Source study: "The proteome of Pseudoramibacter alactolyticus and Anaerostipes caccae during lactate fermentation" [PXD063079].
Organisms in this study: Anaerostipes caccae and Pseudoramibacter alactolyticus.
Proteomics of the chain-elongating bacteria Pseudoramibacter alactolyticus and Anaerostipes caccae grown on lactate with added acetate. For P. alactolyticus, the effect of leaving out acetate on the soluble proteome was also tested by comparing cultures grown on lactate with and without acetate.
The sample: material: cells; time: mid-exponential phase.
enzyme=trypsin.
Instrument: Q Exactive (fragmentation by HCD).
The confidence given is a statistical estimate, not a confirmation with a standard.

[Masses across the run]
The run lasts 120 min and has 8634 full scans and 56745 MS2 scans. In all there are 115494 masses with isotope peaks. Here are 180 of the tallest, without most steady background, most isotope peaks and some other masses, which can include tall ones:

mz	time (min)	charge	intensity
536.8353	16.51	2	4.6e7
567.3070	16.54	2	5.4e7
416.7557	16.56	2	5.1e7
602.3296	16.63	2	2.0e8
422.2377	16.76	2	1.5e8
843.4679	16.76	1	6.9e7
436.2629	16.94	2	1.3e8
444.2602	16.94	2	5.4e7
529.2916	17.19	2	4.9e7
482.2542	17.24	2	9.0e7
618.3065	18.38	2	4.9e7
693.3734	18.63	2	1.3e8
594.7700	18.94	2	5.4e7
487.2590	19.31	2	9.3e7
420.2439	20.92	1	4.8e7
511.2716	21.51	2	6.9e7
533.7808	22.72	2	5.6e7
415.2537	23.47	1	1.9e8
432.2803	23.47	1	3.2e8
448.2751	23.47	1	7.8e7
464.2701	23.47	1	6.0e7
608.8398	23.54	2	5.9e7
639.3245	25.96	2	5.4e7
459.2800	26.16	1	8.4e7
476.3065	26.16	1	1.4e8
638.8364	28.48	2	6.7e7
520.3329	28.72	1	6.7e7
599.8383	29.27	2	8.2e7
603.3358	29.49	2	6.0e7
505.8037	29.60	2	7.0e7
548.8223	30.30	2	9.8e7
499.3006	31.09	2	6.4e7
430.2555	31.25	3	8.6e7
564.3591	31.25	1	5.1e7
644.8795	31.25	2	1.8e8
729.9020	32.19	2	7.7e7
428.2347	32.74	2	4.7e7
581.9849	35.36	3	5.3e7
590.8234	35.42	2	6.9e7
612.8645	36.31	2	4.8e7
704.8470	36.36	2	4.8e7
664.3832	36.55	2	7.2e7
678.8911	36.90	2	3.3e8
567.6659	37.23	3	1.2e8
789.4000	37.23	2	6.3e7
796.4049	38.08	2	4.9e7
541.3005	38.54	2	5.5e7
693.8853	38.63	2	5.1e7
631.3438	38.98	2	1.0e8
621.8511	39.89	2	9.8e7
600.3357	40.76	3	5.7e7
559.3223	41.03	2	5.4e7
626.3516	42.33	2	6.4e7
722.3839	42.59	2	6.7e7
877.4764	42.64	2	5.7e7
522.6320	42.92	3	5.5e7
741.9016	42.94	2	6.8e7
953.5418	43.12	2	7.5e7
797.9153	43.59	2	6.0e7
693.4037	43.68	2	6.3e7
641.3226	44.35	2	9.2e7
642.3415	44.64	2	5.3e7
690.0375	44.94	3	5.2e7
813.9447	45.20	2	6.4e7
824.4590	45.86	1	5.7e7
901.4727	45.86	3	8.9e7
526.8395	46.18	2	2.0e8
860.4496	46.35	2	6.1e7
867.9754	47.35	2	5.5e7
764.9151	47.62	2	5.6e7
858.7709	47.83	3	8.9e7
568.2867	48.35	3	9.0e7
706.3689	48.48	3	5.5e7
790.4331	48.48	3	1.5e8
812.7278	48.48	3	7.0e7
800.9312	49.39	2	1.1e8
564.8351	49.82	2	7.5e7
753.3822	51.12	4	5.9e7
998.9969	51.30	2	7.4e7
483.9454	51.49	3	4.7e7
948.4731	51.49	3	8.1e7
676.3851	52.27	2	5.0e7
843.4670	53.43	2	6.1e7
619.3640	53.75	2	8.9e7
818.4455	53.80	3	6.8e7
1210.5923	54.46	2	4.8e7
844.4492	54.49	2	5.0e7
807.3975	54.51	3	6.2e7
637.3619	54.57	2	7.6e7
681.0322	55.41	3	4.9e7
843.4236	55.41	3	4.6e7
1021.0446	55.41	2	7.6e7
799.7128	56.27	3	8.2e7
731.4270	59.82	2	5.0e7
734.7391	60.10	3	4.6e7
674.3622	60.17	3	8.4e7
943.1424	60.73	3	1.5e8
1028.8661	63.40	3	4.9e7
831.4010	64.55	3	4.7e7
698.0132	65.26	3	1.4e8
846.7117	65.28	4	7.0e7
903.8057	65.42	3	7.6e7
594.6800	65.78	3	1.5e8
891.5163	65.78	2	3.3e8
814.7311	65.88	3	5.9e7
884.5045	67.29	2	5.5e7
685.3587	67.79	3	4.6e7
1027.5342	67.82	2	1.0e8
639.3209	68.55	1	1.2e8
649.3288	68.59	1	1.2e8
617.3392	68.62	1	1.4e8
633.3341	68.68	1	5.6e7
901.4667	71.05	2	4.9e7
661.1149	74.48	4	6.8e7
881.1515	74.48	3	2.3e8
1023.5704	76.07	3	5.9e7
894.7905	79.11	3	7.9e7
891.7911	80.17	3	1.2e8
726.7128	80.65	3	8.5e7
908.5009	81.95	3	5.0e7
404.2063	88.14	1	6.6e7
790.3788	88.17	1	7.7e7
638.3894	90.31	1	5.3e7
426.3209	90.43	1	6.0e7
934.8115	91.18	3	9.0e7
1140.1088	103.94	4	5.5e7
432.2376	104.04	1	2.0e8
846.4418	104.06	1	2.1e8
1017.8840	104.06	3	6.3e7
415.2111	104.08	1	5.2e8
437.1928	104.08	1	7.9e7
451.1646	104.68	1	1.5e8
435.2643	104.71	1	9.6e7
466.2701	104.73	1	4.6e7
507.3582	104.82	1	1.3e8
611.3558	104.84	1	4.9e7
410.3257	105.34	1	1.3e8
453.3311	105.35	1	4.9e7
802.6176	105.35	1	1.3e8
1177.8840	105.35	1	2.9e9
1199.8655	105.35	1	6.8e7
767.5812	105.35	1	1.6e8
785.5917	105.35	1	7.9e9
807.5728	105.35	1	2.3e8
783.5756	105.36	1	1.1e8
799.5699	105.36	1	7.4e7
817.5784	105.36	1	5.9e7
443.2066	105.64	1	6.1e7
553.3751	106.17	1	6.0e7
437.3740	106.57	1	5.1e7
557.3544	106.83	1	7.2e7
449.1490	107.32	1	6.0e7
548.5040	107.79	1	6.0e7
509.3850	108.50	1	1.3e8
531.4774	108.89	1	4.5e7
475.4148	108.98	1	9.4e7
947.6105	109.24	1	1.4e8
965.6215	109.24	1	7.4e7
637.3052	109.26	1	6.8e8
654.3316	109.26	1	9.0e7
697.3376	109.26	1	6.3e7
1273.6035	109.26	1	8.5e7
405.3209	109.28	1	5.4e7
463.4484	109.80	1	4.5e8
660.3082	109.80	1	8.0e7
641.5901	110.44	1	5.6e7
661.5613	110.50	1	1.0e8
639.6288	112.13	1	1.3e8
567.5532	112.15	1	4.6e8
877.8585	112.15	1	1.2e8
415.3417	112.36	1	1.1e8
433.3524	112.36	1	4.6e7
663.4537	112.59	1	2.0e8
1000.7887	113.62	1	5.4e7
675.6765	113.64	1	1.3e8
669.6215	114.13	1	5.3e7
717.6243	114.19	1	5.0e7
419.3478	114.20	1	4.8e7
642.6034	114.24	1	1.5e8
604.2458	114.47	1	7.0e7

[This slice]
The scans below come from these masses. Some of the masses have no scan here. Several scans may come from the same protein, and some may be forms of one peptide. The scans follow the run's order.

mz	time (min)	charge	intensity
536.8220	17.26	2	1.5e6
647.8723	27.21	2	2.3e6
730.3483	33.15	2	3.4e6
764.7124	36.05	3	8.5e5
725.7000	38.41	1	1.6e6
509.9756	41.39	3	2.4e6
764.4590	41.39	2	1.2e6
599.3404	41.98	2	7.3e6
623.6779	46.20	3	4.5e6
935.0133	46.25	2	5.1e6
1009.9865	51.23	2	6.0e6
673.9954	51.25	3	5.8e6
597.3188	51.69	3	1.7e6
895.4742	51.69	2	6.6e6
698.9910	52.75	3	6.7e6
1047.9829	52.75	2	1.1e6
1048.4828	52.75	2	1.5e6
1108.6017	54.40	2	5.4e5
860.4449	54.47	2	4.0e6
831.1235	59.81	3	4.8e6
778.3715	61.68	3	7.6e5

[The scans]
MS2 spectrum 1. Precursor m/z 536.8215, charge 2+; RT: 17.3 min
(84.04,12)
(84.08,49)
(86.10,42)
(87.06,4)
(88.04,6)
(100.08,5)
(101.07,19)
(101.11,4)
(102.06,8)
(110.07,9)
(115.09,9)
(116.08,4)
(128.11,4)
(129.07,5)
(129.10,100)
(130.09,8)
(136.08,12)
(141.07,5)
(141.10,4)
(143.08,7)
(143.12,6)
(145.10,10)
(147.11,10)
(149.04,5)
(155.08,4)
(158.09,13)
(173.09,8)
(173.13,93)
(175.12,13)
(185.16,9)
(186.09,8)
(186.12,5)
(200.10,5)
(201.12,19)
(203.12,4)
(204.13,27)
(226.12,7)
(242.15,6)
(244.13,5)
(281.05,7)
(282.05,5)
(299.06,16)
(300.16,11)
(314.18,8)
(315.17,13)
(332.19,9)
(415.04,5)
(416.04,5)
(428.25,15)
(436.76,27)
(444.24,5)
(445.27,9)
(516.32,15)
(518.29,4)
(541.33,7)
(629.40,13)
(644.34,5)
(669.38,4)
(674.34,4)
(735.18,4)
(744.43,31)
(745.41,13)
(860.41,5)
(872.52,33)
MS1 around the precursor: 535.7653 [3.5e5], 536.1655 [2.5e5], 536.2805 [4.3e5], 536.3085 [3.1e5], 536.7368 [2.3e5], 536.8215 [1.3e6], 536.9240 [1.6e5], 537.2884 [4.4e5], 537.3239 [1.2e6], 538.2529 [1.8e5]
Plausible peptides:
1. TVKDIALQGK [very strong]
Source protein: Phosphoglycerate kinase (pgk, E6MEK8)
Peaks accounted for:
y1	147.11
y2	204.13
y3	332.19
y4	445.27
y5	516.32
y6	629.40
y7	744.43
y8	872.52
y8(2+)	436.76
b2	201.12
b4	444.24
y1-H2O	129.10
y1-NH3	130.09
y2-H2O	186.12
y3-H2O	314.18
y3-NH3	315.17
y4-NH3	428.25
a2	173.13
internal QG-CO	158.09
internal QG	186.09
internal LQ	242.15
internal KD	244.13
internal DIA	300.16
Q-NH3 immonium	84.04
K-NH3 immonium	84.08
L/I immonium	86.10
D immonium	88.04
Q immonium	101.07
K immonium	101.11

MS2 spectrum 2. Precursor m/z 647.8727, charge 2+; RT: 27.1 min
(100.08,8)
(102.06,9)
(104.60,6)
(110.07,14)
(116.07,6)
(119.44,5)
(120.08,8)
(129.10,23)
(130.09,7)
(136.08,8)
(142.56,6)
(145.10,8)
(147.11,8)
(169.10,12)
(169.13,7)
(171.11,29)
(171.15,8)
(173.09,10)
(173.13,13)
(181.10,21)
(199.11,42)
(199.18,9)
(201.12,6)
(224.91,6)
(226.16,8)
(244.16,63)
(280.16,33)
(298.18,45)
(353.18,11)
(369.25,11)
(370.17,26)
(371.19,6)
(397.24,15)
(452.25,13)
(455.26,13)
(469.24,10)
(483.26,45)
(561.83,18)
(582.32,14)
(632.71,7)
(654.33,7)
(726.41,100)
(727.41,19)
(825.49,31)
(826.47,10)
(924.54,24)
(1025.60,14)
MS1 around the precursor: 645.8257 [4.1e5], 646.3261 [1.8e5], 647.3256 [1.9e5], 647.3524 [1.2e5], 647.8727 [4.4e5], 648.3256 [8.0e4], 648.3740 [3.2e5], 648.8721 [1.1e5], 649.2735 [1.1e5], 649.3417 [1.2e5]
Plausible peptides:
1. ATPTVVPSNAIPK [very strong]
Source protein: Phosphoglycerate kinase (pgk, E6MEK8)
Peaks accounted for:
y1	147.11
y2	244.16
y7	726.41
y8	825.49
y9	924.54
y10	1025.60
y11(2+)	561.83
b2	173.09
b4	371.19
y1-H2O	129.10
y1-NH3	130.09
y2-H2O	226.16
b4-H2O	353.18
b5-H2O	452.25
a2	145.10
internal PTV-H2O	280.16
internal PTV	298.18
internal PSNA	370.17
internal PTVV	397.24
internal PSNAI	483.26

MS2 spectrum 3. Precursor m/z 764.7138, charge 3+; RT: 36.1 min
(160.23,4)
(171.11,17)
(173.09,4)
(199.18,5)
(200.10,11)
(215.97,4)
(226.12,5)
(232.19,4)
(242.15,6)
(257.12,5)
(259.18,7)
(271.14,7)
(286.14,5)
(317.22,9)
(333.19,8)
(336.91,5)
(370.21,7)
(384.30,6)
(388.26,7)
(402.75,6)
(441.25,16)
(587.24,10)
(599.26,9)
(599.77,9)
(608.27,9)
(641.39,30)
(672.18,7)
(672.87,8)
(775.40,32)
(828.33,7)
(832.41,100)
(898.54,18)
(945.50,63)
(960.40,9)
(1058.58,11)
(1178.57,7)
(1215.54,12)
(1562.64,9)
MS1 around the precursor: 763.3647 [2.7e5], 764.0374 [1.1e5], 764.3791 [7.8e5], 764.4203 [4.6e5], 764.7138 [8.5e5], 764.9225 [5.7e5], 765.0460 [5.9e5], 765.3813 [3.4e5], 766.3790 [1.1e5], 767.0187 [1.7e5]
Plausible peptides:
1. AVAQAMADSDATTIIGGGDSAAAVK picked at isotope +1 [strong]
Source protein: Phosphoglycerate kinase (pgk, E6MEK8)
Peaks accounted for:
y3	317.22
y4	388.26
y9	775.40
y10	832.41
y11	945.50
y12	1058.58
b2	171.11
b3	242.15
b4	370.21
b5	441.25
b10	960.40
b13-H2O	1215.54
internal AT	173.09
internal AQ	200.10
internal AQA	271.14

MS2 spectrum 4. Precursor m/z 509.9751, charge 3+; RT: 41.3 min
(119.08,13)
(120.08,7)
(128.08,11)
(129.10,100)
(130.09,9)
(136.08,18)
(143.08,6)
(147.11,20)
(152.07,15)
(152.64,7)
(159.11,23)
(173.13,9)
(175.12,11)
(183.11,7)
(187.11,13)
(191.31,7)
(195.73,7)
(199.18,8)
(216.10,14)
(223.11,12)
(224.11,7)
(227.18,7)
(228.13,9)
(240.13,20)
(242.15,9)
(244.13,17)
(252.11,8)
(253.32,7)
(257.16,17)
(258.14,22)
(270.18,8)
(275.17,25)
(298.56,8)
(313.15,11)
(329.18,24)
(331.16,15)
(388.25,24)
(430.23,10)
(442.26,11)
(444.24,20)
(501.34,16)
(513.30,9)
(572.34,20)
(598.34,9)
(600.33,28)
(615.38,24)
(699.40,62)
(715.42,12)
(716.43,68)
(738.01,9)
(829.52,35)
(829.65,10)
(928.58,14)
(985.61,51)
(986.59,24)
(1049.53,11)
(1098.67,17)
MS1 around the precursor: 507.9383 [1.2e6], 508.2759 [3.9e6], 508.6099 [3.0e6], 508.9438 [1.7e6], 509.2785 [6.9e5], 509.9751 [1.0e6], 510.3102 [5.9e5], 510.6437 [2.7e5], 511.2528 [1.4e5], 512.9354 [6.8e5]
Plausible peptides:
1. VSDKIGVITNLLQK [very strong]
Source protein: Phosphoglycerate kinase (pgk, E6MEK8)
Peaks accounted for:
y1	147.11
y2	275.17
y3	388.25
y4	501.34
y5	615.38
y6	716.43
y7	829.52
y8	928.58
y9	985.61
y10	1098.67
b2	187.11
b4	430.23
b6	600.33
b7	699.40
y1-H2O	129.10
y1-NH3	130.09
y2-H2O	257.16
y2-NH3	258.14
a2	159.11
a6	572.34
internal LL-CO	199.18
internal TN	216.10
internal LL	227.18
internal NL	228.13
internal LQ	242.15
internal DK	244.13
internal IGV	270.18
internal SDK-H2O	313.15
internal ITN	329.18
internal SDK	331.16
internal ITNL	442.26
internal SDKI	444.24

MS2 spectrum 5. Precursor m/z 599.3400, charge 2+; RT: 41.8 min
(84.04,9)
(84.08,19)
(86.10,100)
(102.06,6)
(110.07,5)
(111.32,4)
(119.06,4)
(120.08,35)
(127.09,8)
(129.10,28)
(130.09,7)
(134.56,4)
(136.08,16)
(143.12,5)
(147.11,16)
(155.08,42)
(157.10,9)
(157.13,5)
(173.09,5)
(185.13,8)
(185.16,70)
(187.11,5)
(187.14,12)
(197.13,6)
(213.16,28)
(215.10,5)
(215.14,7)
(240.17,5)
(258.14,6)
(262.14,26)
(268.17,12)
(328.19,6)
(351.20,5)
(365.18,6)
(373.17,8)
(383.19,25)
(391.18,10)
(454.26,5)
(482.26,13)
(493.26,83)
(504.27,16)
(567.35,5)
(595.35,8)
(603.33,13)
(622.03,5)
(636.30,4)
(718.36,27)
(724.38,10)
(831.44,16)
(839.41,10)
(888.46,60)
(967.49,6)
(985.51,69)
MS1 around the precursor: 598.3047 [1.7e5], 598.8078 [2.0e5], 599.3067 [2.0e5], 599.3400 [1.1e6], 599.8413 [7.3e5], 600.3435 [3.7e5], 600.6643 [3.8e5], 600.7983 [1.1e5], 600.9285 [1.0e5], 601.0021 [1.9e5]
Plausible peptides:
1. VLPGIDVLEDK [very strong]
Source protein: Phosphoglycerate kinase (pgk, E6MEK8)
Peaks accounted for:
y1	147.11
y2	262.14
y3	391.18
y4	504.27
y5	603.33
y6	718.36
y7	831.44
y8	888.46
y9	985.51
y9(2+)	493.26
b2	213.16
b6	595.35
y1-H2O	129.10
y1-NH3	130.09
y3-H2O	373.17
a2	185.16
a6	567.35
internal PG-CO	127.09
internal PG	155.08
internal DV-CO	187.11
internal DV	215.10
internal LPG	268.17
internal IDV	328.19
internal PGID	383.19
internal PGIDV	482.26
E-H2O immonium	84.04
K-NH3 immonium	84.08
L/I immonium	86.10
E immonium	102.06

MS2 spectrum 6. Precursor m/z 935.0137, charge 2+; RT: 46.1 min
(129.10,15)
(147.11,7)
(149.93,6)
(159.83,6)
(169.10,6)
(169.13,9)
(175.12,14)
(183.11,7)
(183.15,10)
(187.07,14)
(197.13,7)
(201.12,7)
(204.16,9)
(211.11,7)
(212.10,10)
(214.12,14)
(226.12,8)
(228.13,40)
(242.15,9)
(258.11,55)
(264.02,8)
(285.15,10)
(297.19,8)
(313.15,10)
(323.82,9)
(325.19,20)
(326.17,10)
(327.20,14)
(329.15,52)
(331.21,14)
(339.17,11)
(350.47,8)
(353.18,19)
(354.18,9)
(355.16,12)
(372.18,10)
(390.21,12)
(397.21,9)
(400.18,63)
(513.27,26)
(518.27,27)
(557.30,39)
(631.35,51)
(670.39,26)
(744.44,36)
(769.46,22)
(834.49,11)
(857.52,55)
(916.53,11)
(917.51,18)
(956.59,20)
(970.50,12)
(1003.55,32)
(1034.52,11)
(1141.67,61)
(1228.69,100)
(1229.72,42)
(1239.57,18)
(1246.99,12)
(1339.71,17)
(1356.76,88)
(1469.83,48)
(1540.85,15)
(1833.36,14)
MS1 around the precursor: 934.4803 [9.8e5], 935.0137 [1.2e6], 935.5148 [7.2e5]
Plausible peptides:
1. DAAAALQSGQVLLLQNTR [very strong]
Source protein: Phosphoglycerate kinase (pgk, E6MEK8)
Peaks accounted for:
y1	175.12
y3	390.21
y4	518.27
y5	631.35
y6	744.44
y7	857.52
y8	956.59
y10	1141.67
y11	1228.69
y12	1356.76
y13	1469.83
b2	187.07
b3	258.11
b4	329.15
b5	400.18
b6	513.27
y12-NH3	1339.71
a5	372.18
internal AAA	214.12
internal QV	228.13
internal LQ	242.15
internal GQV	285.15
internal AAAL	327.20

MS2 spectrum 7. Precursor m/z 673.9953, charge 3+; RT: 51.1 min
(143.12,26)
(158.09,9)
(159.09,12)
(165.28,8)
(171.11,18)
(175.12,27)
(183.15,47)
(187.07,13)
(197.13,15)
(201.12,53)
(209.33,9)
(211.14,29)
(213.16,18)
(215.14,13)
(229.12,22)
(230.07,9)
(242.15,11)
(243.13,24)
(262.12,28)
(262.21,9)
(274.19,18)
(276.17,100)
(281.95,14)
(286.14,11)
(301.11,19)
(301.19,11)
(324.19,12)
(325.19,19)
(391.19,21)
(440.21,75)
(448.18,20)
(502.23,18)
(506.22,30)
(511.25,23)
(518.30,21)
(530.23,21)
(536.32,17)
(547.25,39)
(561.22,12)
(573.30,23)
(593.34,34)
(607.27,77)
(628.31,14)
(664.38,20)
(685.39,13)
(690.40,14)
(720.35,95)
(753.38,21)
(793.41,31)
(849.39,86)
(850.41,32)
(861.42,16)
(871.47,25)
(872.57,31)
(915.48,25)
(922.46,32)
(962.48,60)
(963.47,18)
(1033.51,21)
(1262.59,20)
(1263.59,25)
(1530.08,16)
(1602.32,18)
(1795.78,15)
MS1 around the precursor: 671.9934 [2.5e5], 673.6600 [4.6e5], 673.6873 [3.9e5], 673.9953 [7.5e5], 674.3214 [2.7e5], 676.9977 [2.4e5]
Plausible peptides:
1. ADFNVPINDALEITDDTR picked at isotope +1 [very strong]
Source protein: Phosphoglycerate kinase (pgk, E6MEK8)
Peaks accounted for:
y1	175.12
y2	276.17
y3	391.19
y4	506.22
y5	607.27
y6	720.35
y7	849.39
y8	962.48
y9	1033.51
y11	1262.59
b2	187.07
b4	448.18
b5	547.25
y1-NH3	158.09
b5-NH3	530.23
internal NDA	301.11
internal PIN	325.19
internal PIND	440.21
internal PINDA	511.25
y11 iso1	1263.59

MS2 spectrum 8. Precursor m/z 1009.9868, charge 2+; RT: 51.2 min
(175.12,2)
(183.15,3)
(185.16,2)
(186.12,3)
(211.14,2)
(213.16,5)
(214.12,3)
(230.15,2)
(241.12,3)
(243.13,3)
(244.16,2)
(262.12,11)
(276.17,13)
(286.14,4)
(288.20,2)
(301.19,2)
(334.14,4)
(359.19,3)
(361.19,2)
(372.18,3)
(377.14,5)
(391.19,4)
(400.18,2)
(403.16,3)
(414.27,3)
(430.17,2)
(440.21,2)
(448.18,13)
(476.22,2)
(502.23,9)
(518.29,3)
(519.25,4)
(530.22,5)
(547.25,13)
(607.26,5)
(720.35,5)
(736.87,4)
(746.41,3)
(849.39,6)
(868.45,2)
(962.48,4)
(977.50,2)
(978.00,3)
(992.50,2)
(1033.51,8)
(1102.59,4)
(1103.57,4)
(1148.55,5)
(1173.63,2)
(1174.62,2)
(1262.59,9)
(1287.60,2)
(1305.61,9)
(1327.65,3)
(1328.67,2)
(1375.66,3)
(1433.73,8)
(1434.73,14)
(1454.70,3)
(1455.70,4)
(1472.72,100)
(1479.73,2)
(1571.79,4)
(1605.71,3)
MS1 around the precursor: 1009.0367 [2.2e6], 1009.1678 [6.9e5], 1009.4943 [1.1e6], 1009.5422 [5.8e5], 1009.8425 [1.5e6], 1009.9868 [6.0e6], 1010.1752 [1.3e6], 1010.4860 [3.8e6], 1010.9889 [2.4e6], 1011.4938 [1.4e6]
Plausible peptides:
1. ADFNVPINDALEITDDTR [very strong]
Source protein: Phosphoglycerate kinase (pgk, E6MEK8)
Peaks accounted for:
y1	175.12
y2	276.17
y3	391.19
y5	607.26
y6	720.35
y7	849.39
y8	962.48
y9	1033.51
y10	1148.55
y11	1262.59
y12	1375.66
y13	1472.72
y13(2+)	736.87
y14	1571.79
b3	334.14
b4	448.18
b5	547.25
y13-H2O	1454.70
y13-NH3	1455.70
b4-H2O	430.17
b5-NH3	530.22
internal PI-CO	183.15
internal NV-CO	186.12
internal PI	211.14
internal NV	214.12
internal LE	243.13
internal FN	262.12
internal FNV	361.19
internal DFN	377.14
internal PIND	440.21
internal DFNV	476.22

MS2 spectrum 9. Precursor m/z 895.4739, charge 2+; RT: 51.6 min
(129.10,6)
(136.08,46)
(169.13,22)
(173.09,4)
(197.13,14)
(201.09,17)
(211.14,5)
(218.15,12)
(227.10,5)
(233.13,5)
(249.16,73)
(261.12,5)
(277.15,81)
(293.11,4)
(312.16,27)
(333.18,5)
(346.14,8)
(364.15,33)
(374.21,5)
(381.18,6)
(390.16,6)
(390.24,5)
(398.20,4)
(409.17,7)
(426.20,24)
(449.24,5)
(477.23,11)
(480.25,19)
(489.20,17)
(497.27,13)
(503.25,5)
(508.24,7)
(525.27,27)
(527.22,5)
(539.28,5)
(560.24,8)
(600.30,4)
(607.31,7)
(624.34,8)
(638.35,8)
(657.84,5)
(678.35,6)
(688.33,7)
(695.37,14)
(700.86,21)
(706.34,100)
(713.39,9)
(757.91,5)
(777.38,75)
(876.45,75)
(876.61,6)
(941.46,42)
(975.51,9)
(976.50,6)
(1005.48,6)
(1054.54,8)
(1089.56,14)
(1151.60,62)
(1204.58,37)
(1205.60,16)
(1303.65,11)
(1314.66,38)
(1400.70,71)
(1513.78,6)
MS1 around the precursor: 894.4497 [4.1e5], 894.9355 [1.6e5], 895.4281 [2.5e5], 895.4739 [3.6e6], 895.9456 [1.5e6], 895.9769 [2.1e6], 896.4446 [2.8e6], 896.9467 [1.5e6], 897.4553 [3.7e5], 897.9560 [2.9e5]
Plausible peptides:
1. LYLPVDNVVAPEFDAK [very strong]
Source protein: Phosphoglycerate kinase (pgk, E6MEK8)
Peaks accounted for:
y2	218.15
y3	333.18
y4	480.25
y6	706.34
y7	777.38
y8	876.45
y9	975.51
y10	1089.56
y11	1204.58
y12	1303.65
y13	1400.70
y13(2+)	700.86
y14	1513.78
b2	277.15
b3	390.24
y1-H2O	129.10
y6-H2O	688.33
a2	249.16
internal PV-CO	169.13
internal PV	197.13
internal LP	211.14
internal PE	227.10
internal PVD	312.16
internal YLP	374.21
internal PVDN	426.20
internal PEFD	489.20
internal PVDNV	525.27
internal PEFDA	560.24
internal PVDNVV	624.34
Y immonium	136.08
Apparently also in the isolation window: EAYIYPLPYELYEK (2+, m/z 895.95): b2 201.09, b3 364.15, b4 477.23, y7 941.46, y8 1054.54, y9 1151.60, y10 1314.66

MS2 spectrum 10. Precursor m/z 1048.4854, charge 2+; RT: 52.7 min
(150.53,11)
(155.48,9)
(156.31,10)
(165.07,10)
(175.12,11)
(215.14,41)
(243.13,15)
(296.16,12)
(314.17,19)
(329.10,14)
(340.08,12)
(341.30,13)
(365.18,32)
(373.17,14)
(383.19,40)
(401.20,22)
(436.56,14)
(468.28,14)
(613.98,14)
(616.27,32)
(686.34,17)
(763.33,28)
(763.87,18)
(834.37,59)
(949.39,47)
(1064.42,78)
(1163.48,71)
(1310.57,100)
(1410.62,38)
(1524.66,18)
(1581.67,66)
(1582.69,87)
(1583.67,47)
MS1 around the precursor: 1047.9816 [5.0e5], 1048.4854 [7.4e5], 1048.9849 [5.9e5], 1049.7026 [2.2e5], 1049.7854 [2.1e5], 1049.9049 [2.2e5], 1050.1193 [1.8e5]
Plausible peptides:
1. ELASLGDVFVDDAFGSC(cam)HR picked at isotope +1 [very strong]
Source protein: Phosphoglycerate kinase (pgk, E6MEK8)
Peaks accounted for:
y1	175.12
y5	616.27
y6	763.33
y7	834.37
y8	949.39
y9	1064.42
y10	1163.48
y11	1310.57
y13	1524.66
y14	1581.67
b2	243.13
b3	314.17
b4	401.20
b7	686.34
b3-H2O	296.16
b4-H2O	383.19
a2	215.14
y14 iso1	1582.69

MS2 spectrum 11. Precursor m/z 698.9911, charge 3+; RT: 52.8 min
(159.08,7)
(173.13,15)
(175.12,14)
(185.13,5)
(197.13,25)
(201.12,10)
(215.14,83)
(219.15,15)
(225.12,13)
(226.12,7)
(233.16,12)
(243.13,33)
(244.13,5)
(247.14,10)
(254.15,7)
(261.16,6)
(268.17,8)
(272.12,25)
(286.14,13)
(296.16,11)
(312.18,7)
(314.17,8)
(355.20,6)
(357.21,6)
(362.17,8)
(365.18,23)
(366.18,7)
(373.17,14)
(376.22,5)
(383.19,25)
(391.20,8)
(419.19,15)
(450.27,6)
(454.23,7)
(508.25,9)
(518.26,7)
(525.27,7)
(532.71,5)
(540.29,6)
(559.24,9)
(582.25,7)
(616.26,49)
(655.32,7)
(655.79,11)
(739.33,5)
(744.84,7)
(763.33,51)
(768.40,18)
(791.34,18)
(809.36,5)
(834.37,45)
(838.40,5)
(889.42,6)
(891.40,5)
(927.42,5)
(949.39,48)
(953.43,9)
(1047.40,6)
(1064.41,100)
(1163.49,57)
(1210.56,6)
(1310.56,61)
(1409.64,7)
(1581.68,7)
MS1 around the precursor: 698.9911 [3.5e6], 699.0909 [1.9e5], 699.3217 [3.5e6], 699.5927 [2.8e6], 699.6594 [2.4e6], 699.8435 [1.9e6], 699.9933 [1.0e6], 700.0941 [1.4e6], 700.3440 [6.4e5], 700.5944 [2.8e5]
Plausible peptides:
1. ELASLGDVFVDDAFGSC(cam)HR [very strong]
Source protein: Phosphoglycerate kinase (pgk, E6MEK8)
Peaks accounted for:
y1	175.12
y2	312.18
y4	559.24
y5	616.26
y6	763.33
y7	834.37
y8	949.39
y9	1064.41
y9(2+)	532.71
y10	1163.49
y10(2+)	582.25
y11	1310.56
y11(2+)	655.79
y12	1409.64
y14	1581.68
y14(2+)	791.34
y16(2+)	891.40
b2	243.13
b3	314.17
y9-NH3	1047.40
b2-H2O	225.12
b3-H2O	296.16
b4-H2O	383.19
a2	215.14
internal AS	159.08
internal SL-CO	173.13
internal LA	185.13
internal SL	201.12
internal VF-CO	219.15
internal VF	247.14
internal GDV	272.12
internal LGD	286.14
internal DVF	362.17
internal SLGD	373.17
internal GDVF	419.19

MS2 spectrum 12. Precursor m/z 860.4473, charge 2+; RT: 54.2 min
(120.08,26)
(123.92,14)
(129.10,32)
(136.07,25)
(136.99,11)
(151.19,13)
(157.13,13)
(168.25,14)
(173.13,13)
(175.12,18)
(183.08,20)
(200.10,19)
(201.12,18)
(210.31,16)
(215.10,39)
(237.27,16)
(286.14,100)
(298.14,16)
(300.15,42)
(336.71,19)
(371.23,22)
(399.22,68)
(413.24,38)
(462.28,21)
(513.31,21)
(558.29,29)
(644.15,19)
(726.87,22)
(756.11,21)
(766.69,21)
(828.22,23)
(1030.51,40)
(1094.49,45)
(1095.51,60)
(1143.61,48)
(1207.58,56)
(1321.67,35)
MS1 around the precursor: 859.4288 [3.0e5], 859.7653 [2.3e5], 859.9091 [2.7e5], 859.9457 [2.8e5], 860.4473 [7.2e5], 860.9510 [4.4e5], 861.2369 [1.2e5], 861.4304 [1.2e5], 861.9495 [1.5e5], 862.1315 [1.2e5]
Plausible peptides:
1. VDALIIGGGMAYTFYK picked at isotope +1 [strong]
Source protein: Phosphoglycerate kinase (pgk, E6MEK8)
Peaks accounted for:
y4	558.29
y10	1094.49
y11	1207.58
b2	215.10
b3	286.14
b4	399.22
y1-H2O	129.10
a4	371.23
internal DAL	300.15
internal DALI	413.24
F immonium	120.08
Y immonium	136.07

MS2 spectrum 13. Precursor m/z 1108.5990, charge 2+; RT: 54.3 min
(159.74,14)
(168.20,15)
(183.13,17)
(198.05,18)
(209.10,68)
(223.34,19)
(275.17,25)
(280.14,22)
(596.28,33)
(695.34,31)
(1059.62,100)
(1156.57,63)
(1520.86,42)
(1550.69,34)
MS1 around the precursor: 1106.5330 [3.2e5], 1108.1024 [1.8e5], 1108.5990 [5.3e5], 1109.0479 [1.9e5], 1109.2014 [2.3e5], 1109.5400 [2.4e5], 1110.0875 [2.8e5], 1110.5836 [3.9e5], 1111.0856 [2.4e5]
Plausible peptides:
1. AHASTAGVANYLPAVSGFLIQK picked at isotope +1 [strong]
Source protein: Phosphoglycerate kinase (pgk, E6MEK8)
Peaks accounted for:
y2	275.17
y10	1059.62
y14	1520.86
b2	209.10
b3	280.14
b7	596.28
b12	1156.57

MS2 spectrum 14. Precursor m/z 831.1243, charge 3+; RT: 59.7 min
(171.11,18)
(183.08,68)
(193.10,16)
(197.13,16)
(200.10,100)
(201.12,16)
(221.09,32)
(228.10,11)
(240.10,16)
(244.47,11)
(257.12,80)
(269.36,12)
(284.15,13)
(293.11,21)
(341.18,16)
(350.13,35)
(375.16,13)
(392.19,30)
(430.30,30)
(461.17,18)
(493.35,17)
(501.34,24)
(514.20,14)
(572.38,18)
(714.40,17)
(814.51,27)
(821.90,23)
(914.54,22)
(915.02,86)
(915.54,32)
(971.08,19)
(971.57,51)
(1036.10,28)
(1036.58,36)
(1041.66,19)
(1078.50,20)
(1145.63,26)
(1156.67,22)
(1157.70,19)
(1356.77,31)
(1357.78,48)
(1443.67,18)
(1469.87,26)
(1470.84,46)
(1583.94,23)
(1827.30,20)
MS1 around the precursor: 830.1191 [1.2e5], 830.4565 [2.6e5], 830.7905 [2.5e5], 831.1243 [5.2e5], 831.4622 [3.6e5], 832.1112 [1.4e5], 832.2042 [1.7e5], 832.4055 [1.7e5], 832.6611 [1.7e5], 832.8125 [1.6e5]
Plausible peptides:
1. AQGYEIGTSLLEADKVELAAGLLK picked at isotope +2 [very strong]
Source protein: Phosphoglycerate kinase (pgk, E6MEK8)
Peaks accounted for:
y4	430.30
y5	501.34
y6	572.38
y8	814.51
y10	1041.66
y11	1156.67
y13	1356.77
y14	1469.87
y18(2+)	914.54
y19(2+)	971.08
y22(2+)	1145.63
b2	200.10
b3	257.12
b2-NH3	183.08
b3-NH3	240.10
internal IG	171.11
internal GY-CO	193.10
internal SL	201.12
internal GY	221.09
internal YE	293.11
internal GYE	350.13
y13 iso1	1357.78

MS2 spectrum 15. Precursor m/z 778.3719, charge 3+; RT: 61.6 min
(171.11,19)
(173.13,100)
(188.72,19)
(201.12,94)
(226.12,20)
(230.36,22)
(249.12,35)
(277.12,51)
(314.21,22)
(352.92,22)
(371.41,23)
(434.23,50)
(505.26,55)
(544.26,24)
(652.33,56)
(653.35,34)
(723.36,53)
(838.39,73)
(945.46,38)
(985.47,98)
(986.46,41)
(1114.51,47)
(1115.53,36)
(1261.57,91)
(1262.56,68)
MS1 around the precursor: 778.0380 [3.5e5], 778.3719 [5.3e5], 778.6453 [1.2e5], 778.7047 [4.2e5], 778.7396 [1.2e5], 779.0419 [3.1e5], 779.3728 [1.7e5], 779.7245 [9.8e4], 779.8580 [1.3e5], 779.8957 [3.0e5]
Plausible peptides:
1. TVIWNGPM(ox)GVFEFDAFAEGTK picked at isotope +1 [moderate]
2. TVIWNGP(ox)MGVFEFDAFAEGTK picked at isotope +1 [very weak]
3. TVIW(ox)NGPMGVFEFDAFAEGTK picked at isotope +1 [very weak]
Same sequence; the site is what is uncertain.
Source protein: Phosphoglycerate kinase (pgk, E6MEK8)
Peaks accounted for under the best match:
y4	434.23
y5	505.26
y6	652.33
y7	723.36
y8	838.39
y9	985.47
y10	1114.51
y11	1261.57
b2	201.12
b3	314.21
b6-H2O	653.35
a2	173.13
internal FE-CO	249.12
internal FE	277.12

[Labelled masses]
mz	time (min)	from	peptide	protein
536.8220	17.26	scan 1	TVKDIALQGK	pgk
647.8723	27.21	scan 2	ATPTVVPSNAIPK	pgk
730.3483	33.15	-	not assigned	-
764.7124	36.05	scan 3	AVAQAMADSDATTIIGGGDSAAAVK picked at isotope +1	pgk
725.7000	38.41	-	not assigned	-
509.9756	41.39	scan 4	VSDKIGVITNLLQK	pgk
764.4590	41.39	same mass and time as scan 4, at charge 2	VSDKIGVITNLLQK	pgk
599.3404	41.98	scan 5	VLPGIDVLEDK	pgk
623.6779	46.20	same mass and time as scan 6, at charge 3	DAAAALQSGQVLLLQNTR	pgk
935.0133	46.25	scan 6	DAAAALQSGQVLLLQNTR	pgk
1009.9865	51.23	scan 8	ADFNVPINDALEITDDTR	pgk
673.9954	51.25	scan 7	ADFNVPINDALEITDDTR picked at isotope +1	pgk
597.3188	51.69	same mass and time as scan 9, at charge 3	LYLPVDNVVAPEFDAK	pgk
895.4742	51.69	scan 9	LYLPVDNVVAPEFDAK	pgk
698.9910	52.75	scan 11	ELASLGDVFVDDAFGSC(cam)HR	pgk
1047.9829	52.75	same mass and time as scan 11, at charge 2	ELASLGDVFVDDAFGSC(cam)HR	pgk
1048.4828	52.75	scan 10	ELASLGDVFVDDAFGSC(cam)HR picked at isotope +1	pgk
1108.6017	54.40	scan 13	AHASTAGVANYLPAVSGFLIQK picked at isotope +1	pgk
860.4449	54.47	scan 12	VDALIIGGGMAYTFYK picked at isotope +1	pgk
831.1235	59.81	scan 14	AQGYEIGTSLLEADKVELAAGLLK picked at isotope +2	pgk
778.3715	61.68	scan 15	TVIWNGPM(ox)GVFEFDAFAEGTK picked at isotope +1 (site uncertain)	pgk

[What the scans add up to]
- Scans 1, 2, 3, 4, 5, 6, 7, 8, 9, 10, 11, 12, 13, 14 and 15: 13 peptides of Phosphoglycerate kinase (pgk, E6MEK8). These scans cover residues 4-13, 19-36, 103-120, 135-175, 200-253, 262-290, 314-359 and 385-395 of its 395 residues.